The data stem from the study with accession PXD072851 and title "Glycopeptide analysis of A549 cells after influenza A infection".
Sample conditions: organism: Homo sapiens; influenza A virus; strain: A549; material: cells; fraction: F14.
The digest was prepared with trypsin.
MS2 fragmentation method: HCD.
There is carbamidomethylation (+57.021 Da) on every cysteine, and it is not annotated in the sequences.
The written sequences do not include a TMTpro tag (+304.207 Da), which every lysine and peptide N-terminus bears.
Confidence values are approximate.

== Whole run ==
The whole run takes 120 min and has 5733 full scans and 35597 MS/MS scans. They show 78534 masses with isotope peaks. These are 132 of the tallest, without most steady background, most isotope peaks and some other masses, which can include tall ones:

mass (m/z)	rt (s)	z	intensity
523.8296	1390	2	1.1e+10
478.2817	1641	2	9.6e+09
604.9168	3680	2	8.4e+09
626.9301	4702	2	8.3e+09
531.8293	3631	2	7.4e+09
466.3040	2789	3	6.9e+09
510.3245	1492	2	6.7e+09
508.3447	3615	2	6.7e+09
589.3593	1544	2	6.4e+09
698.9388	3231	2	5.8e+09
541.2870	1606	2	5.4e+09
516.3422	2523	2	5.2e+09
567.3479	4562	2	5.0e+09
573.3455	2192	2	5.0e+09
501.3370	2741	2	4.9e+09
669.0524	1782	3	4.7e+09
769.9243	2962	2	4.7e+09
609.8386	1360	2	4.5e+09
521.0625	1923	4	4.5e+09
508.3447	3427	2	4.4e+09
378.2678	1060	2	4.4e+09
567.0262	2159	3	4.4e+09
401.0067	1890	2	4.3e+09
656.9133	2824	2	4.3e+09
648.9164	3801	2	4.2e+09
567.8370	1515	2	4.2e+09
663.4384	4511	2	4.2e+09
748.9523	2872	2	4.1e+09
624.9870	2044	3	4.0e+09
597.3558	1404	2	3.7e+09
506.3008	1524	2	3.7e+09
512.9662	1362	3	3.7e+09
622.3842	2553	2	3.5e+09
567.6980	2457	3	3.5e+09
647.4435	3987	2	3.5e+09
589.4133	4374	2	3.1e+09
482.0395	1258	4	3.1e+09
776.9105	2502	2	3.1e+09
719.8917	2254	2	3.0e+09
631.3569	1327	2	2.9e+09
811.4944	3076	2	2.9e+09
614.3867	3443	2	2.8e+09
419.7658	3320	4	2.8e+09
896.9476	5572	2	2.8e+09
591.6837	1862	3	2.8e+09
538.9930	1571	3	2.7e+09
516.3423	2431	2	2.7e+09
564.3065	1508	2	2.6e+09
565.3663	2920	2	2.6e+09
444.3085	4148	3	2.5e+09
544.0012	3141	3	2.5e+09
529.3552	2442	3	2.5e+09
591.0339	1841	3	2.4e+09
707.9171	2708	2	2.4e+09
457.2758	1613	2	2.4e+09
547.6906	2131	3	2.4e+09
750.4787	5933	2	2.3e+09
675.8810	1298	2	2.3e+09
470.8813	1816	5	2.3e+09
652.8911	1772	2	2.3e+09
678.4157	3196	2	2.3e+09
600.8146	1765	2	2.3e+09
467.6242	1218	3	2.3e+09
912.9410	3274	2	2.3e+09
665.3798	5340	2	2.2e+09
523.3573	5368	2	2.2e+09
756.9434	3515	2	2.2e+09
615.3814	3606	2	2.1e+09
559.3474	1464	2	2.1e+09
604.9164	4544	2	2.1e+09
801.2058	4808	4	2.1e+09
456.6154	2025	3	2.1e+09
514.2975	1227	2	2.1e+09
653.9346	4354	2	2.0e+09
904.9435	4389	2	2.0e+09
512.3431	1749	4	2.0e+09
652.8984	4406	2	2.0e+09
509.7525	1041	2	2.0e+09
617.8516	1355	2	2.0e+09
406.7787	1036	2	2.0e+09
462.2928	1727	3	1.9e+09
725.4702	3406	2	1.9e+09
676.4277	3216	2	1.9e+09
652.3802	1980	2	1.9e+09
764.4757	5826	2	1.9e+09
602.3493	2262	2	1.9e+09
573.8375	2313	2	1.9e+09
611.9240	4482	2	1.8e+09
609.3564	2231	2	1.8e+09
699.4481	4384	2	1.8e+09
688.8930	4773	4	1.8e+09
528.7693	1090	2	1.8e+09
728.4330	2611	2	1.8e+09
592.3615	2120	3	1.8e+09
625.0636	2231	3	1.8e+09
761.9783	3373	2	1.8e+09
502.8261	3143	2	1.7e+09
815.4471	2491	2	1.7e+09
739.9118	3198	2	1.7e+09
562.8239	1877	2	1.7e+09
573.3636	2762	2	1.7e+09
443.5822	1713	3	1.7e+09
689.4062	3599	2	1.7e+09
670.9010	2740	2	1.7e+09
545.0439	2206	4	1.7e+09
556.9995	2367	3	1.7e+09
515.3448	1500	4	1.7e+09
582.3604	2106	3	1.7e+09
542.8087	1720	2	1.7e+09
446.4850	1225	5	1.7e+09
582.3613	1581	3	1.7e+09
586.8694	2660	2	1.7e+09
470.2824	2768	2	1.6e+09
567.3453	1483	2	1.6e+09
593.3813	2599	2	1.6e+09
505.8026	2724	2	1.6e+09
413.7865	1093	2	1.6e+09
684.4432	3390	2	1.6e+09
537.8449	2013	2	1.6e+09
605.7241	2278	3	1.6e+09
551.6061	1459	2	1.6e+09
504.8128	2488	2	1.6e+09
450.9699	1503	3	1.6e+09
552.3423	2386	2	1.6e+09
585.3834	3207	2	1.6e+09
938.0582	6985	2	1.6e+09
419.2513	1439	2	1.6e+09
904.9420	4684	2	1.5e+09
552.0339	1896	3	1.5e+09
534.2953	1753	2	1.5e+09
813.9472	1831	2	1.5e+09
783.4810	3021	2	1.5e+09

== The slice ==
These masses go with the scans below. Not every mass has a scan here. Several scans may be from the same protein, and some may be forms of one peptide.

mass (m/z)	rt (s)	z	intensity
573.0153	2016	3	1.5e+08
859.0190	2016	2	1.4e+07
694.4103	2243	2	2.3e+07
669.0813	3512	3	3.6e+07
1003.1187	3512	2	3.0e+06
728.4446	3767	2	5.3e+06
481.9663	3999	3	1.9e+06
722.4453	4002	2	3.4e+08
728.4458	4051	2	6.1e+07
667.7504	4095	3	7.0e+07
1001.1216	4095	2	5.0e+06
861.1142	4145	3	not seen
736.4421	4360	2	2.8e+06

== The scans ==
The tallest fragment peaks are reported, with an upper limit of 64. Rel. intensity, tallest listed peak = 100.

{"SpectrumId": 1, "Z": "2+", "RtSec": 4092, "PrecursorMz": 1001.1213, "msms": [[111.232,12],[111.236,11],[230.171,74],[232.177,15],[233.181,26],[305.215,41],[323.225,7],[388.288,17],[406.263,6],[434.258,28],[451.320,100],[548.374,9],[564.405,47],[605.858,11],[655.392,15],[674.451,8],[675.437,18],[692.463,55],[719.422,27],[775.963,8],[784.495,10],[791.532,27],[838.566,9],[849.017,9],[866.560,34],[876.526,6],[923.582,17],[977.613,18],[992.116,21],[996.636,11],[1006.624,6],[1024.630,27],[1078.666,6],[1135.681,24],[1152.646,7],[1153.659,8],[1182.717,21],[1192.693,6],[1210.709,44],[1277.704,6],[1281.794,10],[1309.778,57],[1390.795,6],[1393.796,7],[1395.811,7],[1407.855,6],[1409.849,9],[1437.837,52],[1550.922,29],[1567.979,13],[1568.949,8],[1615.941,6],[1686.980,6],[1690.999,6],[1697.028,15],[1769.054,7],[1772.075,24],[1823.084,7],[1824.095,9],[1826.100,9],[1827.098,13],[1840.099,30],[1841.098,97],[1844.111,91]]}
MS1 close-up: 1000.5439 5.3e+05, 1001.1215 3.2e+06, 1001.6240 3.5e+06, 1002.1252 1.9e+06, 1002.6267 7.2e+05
Assigned peaks:
  451.320 y1
  564.405 y2
  692.463 y3
  791.532 y4
  977.613 y5
  1078.666 y6
  1135.681 y7
  1567.979 y8
  784.495 y8^2
  434.258 b1
  866.560 b2
  923.582 b3
  1024.630 b4
  1210.709 b5
  605.858 b5^2
  1309.778 b6
  655.392 b6^2
  1437.837 b7
  719.422 b7^2
  1550.922 b8
  775.963 b8^2
  674.451 y3-H2O
  675.437 y3-NH3
  1006.624 b4-H2O
  1192.693 b5-H2O
  406.263 a1
  838.566 a2
  996.636 a4
  1182.717 a5
  1409.849 a7
  992.116 prec-H2O^2
  305.215 cleaved tag
Possible sequences:
1. EKGTWVQLK (prob. 99%)
Protein: Large ribosomal subunit protein eL21 (RPL21, P46778)

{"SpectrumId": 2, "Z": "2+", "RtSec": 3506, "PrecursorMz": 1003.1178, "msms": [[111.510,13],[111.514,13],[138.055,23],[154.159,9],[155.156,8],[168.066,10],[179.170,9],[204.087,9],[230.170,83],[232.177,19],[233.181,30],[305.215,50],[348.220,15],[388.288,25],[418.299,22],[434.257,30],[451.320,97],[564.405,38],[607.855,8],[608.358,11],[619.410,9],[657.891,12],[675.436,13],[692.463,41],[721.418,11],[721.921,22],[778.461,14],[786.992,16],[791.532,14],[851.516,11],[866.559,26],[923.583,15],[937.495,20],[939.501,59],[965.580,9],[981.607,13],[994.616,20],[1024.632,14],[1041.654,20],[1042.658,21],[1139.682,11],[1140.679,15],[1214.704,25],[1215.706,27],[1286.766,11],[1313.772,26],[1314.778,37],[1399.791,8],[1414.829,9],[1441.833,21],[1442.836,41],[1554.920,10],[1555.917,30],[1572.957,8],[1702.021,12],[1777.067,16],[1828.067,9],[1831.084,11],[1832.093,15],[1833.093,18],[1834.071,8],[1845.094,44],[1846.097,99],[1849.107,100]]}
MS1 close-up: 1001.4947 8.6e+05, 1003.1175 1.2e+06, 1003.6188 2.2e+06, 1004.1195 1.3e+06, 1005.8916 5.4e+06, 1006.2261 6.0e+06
Compared with scan 1, this peptide measures about 3.99 Da heavier. Shared peaks include that scan's b1, b2, b3, b4, y1, y2, y3 and y4. Moved by the same mass, divided by the ion's charge: that scan's b5 to 1214.704, b5^2 to 607.855, b6 to 1313.772, b7 to 1441.833, b7^2 to 721.418.
Assigned peaks:
  451.320 y1
  564.405 y2
  692.463 y3
  791.532 y4
  981.607 y5
  1139.682 y7
  434.257 b1
  866.559 b2
  923.583 b3
  1024.632 b4
  1214.704 b5
  607.855 b5^2
  1313.772 b6
  1441.833 b7
  721.418 b7^2
  1554.920 b8
  675.436 y3-NH3
  305.215 cleaved tag
  608.358 b5^2+i
  1140.679 y7+i
  1215.706 b5+i
  1314.778 b6+i
Possible sequences:
1. EKGTW[+3.9949]VQLK (prob. 90%)
Protein: Large ribosomal subunit protein eL21 (RPL21, P46778)

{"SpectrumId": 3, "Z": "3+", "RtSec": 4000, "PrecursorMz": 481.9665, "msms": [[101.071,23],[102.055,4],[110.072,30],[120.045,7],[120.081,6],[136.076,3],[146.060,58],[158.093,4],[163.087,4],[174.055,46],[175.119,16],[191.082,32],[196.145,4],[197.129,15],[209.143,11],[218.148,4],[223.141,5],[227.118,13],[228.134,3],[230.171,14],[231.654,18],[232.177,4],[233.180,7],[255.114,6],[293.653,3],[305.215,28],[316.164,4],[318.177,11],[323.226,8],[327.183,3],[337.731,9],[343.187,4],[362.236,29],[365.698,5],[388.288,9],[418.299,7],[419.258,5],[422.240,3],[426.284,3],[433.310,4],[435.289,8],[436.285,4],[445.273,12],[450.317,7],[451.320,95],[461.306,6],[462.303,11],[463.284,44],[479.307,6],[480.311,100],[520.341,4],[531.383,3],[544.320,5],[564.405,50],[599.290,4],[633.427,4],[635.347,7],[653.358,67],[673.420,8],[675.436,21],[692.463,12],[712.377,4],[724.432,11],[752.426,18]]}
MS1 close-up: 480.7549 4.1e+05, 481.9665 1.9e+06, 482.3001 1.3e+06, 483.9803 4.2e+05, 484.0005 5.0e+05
Compared with scan 2, this peptide measures about 561.34 Da lighter. The peaks in common include that scan's y1, y2 and y3. Shifted by that mass: scan 2's b3 to 362.236 (b1 here), b4 to 463.284 (b2 here), b5 to 653.358 (b3 here), b6 to 752.426 (b4 here).
Assigned peaks:
  451.320 y1
  564.405 y2
  692.463 y3
  362.236 b1
  463.284 b2
  653.358 b3
  752.426 b4
  433.310 y1-H2O
  675.436 y3-NH3
  445.273 b2-H2O
  635.347 b3-H2O
  435.289 a2
  724.432 a4
  101.071 imm Q
  305.215 cleaved tag
Possible sequences:
1. GTW[+3.9949]VQLK (prob. 90%)
Protein: Large ribosomal subunit protein eL21 (RPL21, P46778)

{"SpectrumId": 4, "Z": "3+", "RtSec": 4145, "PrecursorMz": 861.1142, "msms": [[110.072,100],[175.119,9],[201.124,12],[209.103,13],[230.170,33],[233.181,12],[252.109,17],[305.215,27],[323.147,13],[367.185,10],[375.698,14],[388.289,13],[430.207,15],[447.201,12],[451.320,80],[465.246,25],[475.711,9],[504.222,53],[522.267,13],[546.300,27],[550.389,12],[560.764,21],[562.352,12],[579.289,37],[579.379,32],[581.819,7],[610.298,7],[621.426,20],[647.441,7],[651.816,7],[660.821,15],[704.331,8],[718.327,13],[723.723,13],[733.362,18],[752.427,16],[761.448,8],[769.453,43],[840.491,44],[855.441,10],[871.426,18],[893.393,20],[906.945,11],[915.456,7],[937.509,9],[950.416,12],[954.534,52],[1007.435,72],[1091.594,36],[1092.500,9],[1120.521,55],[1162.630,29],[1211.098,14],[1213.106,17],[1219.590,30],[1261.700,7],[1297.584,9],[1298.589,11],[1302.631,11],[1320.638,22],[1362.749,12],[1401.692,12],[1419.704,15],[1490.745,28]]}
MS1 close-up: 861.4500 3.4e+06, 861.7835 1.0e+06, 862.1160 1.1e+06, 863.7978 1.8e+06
Assigned peaks:
  451.320 y1
  579.379 y2
  769.453 y3
  840.491 y4
  954.534 y5
  1091.594 y6
  546.300 y6^2
  1162.630 y7
  581.819 y7^2
  1261.700 y8
  1362.749 y9
  465.246 b1
  522.267 b2
  579.289 b3
  733.362 b5
  893.393 b6
  950.416 b7
  1007.435 b8
  1120.521 b9
  1219.590 b10
  1320.638 b11
  1419.704 b12
  1490.745 b13
  871.426 b15^2
  906.945 b16^2
  562.352 y2-NH3
  752.427 y3-NH3
  937.509 y5-NH3
  1302.631 b11-H2O
  1401.692 b12-H2O
  855.441 prec-NH3^3
  201.124 internal VT
  209.103 internal AH
  252.109 internal HN
  323.147 internal AHN
  504.222 internal NAW[+3.9949]Q
  110.072 imm H
  305.215 cleaved tag
Possible sequences:
1. CGGPGCGGLVTVAHNAW[+3.9949]QK (prob. 90%)
Protein: Laminin subunit beta-1 (LAMB1, P07942)

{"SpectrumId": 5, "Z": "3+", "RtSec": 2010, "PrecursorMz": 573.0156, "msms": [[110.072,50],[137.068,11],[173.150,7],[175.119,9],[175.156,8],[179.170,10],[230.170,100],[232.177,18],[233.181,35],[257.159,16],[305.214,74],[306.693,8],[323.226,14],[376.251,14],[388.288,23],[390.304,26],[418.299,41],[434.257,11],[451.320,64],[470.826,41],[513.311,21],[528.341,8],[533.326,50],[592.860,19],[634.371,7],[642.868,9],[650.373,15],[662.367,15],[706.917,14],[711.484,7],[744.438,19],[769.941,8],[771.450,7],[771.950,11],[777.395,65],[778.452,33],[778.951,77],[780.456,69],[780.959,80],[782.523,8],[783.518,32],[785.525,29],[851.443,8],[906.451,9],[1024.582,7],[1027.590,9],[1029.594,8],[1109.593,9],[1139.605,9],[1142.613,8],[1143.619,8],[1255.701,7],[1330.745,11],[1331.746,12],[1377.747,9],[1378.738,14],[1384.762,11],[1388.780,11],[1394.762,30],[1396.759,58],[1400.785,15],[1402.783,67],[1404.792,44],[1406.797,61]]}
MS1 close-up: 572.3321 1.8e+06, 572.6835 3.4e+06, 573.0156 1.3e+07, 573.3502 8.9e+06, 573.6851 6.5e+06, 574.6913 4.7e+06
Assigned peaks:
  451.320 y1
  470.826 y3^2
  528.341 y4^2
  592.860 y5^2
  650.373 y6^2
  418.299 b1
  533.326 b2
  662.367 b3
  777.395 b4
  390.304 a1
  634.371 a3
  305.214 cleaved tag
Possible sequences:
1. IDEDGKK (prob. 50%)
2. LDEDGKK (prob. 50%)
Protein: Eukaryotic translation initiation factor 3 subunit G (EIF3G, O75821) (or a close relative)

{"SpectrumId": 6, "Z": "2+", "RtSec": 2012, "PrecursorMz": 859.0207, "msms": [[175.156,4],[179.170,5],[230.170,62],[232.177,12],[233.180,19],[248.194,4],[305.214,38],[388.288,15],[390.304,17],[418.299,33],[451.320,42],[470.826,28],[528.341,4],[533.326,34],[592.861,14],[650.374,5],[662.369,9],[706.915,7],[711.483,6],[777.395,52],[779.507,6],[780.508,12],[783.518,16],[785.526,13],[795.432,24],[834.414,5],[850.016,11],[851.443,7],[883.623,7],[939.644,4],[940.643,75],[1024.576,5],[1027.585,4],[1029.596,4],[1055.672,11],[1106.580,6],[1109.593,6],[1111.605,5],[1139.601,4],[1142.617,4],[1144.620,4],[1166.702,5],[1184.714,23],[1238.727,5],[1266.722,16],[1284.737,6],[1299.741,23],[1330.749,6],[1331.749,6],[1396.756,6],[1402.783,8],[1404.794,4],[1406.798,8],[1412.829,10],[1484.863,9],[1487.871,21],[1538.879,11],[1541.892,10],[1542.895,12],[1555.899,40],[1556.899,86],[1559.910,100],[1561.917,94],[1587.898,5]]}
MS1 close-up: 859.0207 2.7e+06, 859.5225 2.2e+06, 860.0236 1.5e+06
Assigned peaks:
  451.320 y1
  883.623 y2
  940.643 y3
  1055.672 y4
  528.341 y4^2
  1184.714 y5
  592.861 y5^2
  1299.741 y6
  650.374 y6^2
  418.299 b1
  533.326 b2
  662.369 b3
  777.395 b4
  834.414 b5
  1266.722 b6
  1166.702 y5-H2O
  390.304 a1
  1238.727 a6
  850.016 prec-H2O^2
  305.214 cleaved tag
Possible sequences:
1. IDEDGKK (prob. 50%)
2. LDEDGKK (prob. 50%)
Protein: Eukaryotic translation initiation factor 3 subunit G (EIF3G, O75821) (or a close relative)

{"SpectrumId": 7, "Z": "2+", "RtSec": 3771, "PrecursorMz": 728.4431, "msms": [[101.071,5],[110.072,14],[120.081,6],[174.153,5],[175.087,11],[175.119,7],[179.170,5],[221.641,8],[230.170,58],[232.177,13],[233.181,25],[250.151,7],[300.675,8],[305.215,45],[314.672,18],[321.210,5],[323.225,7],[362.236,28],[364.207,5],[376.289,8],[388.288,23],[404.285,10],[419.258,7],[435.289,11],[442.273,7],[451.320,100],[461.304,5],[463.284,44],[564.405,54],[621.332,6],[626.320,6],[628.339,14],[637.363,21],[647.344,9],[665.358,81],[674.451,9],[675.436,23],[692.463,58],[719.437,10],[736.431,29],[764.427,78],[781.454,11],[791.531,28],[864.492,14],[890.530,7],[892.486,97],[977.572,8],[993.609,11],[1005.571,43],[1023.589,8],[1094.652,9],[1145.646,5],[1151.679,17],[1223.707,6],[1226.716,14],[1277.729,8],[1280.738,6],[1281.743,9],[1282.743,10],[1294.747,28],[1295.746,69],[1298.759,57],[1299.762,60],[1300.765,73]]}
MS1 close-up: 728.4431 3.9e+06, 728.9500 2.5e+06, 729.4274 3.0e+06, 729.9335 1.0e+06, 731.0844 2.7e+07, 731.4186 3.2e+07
Compared with scan 3, this peptide measures about 11.99 Da heavier. Recurring here: that scan's b1, b2, y1, y2 and y3. Moved by the same mass: that scan's b3 to 665.358, b4 to 764.427.
Assigned peaks:
  451.320 y1
  564.405 y2
  692.463 y3
  791.531 y4
  993.609 y5
  1094.652 y6
  362.236 b1
  463.284 b2
  665.358 b3
  764.427 b4
  892.486 b5
  1005.571 b6
  674.451 y3-H2O
  675.436 y3-NH3
  647.344 b3-H2O
  435.289 a2
  637.363 a3
  736.431 a4
  864.492 a5
  977.572 a6
  719.437 prec-H2O^2
  101.071 imm Q
  305.215 cleaved tag
Possible sequences:
1. GTW[+15.9949]VQLK (prob. 90%)
Protein: Large ribosomal subunit protein eL21 (RPL21, P46778)

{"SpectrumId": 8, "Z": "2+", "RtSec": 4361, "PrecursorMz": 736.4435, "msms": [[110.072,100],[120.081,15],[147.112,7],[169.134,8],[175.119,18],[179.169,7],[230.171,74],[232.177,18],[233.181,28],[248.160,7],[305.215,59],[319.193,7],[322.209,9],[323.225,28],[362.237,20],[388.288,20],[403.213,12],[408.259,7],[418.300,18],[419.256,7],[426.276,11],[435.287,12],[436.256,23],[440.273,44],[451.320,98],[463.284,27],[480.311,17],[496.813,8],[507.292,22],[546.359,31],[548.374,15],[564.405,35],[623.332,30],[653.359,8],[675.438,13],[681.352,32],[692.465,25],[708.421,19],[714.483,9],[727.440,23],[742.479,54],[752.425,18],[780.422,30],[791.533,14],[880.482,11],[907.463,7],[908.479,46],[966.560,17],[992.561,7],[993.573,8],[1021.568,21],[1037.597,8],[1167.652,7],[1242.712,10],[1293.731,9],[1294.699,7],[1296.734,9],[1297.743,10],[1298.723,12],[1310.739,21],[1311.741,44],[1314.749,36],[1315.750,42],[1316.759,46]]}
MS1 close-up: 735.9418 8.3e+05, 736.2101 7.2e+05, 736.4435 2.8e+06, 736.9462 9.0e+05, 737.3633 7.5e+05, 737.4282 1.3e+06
Relative to scan 7, this peptide measures about 16.00 Da heavier. Shared peaks include scan 7's b1, b2, y1, y2, y3 and y4. Moved by the same mass: scan 7's b3 to 681.352, b4 to 780.422, b5 to 908.479, b6 to 1021.568.
Assigned peaks:
  451.320 y1
  564.405 y2
  692.465 y3
  791.533 y4
  362.237 b1
  463.284 b2
  681.352 b3
  780.422 b4
  908.479 b5
  1021.568 b6
  675.438 y3-NH3
  435.287 a2
  653.359 a3
  752.425 a4
  880.482 a5
  993.573 a6
  727.440 prec-H2O^2
  305.215 cleaved tag
Possible sequences:
1. GTW[+31.9898]VQLK (prob. 90%)
Protein: Large ribosomal subunit protein eL21 (RPL21, P46778)

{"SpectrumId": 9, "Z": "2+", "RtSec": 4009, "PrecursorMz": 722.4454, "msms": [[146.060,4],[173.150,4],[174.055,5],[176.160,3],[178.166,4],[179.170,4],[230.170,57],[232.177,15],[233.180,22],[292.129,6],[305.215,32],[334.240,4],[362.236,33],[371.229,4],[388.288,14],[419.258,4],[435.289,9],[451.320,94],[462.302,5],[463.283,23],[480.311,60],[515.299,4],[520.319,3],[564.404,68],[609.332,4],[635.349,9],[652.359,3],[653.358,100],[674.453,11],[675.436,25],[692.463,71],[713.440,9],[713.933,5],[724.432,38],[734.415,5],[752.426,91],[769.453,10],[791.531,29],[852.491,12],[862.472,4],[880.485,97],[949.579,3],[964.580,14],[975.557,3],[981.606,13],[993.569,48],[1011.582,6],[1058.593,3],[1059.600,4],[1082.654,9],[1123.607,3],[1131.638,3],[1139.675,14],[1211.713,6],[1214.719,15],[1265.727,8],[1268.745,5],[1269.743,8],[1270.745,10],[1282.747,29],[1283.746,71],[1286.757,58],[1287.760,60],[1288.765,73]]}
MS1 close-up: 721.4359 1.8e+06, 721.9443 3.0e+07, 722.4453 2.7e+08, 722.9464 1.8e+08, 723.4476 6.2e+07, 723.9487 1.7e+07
Same neutral mass as scan 3, at another charge and at about the same time. Recurring here: that scan's b1, b2, b3, b4, y1, y2 and y3.
Assigned peaks:
  451.320 y1
  564.404 y2
  692.463 y3
  791.531 y4
  981.606 y5
  1082.654 y6
  362.236 b1
  463.283 b2
  653.358 b3
  752.426 b4
  880.485 b5
  993.569 b6
  674.453 y3-H2O
  675.436 y3-NH3
  964.580 y5-NH3
  635.349 b3-H2O
  734.415 b4-H2O
  862.472 b5-H2O
  975.557 b6-H2O
  334.240 a1
  435.289 a2
  724.432 a4
  852.491 a5
  713.440 prec-H2O^2
  713.933 prec-NH3^2
  292.129 internal TW[+3.9949]
  305.215 cleaved tag
Possible sequences:
1. GTW[+3.9949]VQLK (prob. 90%)
Protein: Large ribosomal subunit protein eL21 (RPL21, P46778)

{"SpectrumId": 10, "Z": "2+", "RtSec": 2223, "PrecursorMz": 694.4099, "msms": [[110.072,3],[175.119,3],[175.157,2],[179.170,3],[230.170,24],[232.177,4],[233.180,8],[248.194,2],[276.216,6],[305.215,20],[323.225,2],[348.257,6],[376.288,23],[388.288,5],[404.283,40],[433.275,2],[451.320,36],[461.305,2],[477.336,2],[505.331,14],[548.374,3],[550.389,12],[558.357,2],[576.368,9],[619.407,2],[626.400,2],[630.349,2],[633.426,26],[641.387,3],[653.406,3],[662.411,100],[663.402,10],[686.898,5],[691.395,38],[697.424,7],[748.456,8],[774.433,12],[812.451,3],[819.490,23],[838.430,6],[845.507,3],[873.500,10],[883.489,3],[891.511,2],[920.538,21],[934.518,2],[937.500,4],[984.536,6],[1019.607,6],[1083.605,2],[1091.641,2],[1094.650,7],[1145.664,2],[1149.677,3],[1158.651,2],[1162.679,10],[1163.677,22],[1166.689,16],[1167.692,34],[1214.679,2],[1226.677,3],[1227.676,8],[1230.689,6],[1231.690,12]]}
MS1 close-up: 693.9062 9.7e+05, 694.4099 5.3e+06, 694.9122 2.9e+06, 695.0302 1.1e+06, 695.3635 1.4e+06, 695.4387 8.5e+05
Assigned peaks:
  451.320 y1
  550.389 y2
  697.424 y3
  812.451 y4
  883.489 y5
  984.536 y6
  404.283 b1
  505.331 b2
  576.368 b3
  691.395 b4
  838.430 b5
  937.500 b6
  633.426 y3-CH4SO
  748.456 y4-CH4SO
  819.490 y5-CH4SO
  920.538 y6-CH4SO
  558.357 b3-H2O
  774.433 b5-CH4SO
  873.500 b6-CH4SO
  376.288 a1
  477.336 a2
  548.374 a3
  663.402 a4
  662.411 prec-CH4SO^2
  305.215 cleaved tag
Possible sequences:
1. VTADM[+15.9949]VK (prob. 99%)
Protein: Laminin subunit beta-1 (LAMB1, P07942)

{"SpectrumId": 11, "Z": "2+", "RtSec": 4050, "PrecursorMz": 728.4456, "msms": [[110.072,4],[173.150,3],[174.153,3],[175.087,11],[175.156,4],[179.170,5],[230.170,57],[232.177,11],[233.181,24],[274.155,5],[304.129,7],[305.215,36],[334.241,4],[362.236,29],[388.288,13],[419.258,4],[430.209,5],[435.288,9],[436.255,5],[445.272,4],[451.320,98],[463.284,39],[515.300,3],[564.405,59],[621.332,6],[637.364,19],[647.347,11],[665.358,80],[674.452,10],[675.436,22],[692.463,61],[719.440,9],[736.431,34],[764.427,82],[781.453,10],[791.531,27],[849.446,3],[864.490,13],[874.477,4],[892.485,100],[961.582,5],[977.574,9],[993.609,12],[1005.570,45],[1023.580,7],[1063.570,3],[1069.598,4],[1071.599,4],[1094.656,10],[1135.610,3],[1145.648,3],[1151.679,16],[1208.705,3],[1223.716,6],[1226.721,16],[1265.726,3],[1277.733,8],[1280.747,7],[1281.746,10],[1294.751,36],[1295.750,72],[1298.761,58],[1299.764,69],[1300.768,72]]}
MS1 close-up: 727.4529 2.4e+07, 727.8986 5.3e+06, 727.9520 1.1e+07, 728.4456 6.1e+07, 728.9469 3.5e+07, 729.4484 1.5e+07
Same precursor as scan 7, but 5 min later. The peaks in common include scan 7's b5, b6, y1, y2, y3, y4, y5 and y6.
Assigned peaks:
  451.320 y1
  564.405 y2
  692.463 y3
  791.531 y4
  993.609 y5
  1094.656 y6
  362.236 b1
  463.284 b2
  665.358 b3
  764.427 b4
  892.485 b5
  1005.570 b6
  674.452 y3-H2O
  675.436 y3-NH3
  445.272 b2-H2O
  647.347 b3-H2O
  874.477 b5-H2O
  334.241 a1
  435.288 a2
  637.364 a3
  736.431 a4
  864.490 a5
  977.574 a6
  719.440 prec-H2O^2
  304.129 internal TW[+15.9949]
  430.209 internal W[+15.9949]VQ
  305.215 cleaved tag
Possible sequences:
1. GTW[+15.9949]VQLK (prob. 90%)
Protein: Large ribosomal subunit protein eL21 (RPL21, P46778)

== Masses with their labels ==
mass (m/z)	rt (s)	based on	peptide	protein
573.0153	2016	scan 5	IDEDGKK (I or L uncertain)	EIF3G (or a close relative)
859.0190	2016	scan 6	IDEDGKK (I or L uncertain)	EIF3G (or a close relative)
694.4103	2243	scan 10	VTADM[+15.9949]VK	LAMB1
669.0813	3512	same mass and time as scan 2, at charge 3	EKGTW[+3.9949]VQLK	RPL21
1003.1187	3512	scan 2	EKGTW[+3.9949]VQLK	RPL21
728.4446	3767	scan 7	GTW[+15.9949]VQLK	RPL21
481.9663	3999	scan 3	GTW[+3.9949]VQLK	RPL21
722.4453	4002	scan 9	GTW[+3.9949]VQLK	RPL21
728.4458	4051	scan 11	GTW[+15.9949]VQLK	RPL21
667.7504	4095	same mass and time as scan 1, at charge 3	EKGTWVQLK	RPL21
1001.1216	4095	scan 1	EKGTWVQLK	RPL21
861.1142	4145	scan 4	CGGPGCGGLVTVAHNAW[+3.9949]QK	LAMB1
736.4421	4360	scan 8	GTW[+31.9898]VQLK	RPL21

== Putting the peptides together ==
- Scans 1, 2, 3, 7, 8, 9 and 11: 2 peptides of Large ribosomal subunit protein eL21 (RPL21, P46778). These scans cover residues 121-129 of its 160 residues.
- Scans 4 and 10: 2 peptides of Laminin subunit beta-1 (LAMB1, P07942). These scans cover residues 1425-1443 and 1590-1596 of its 1786 residues.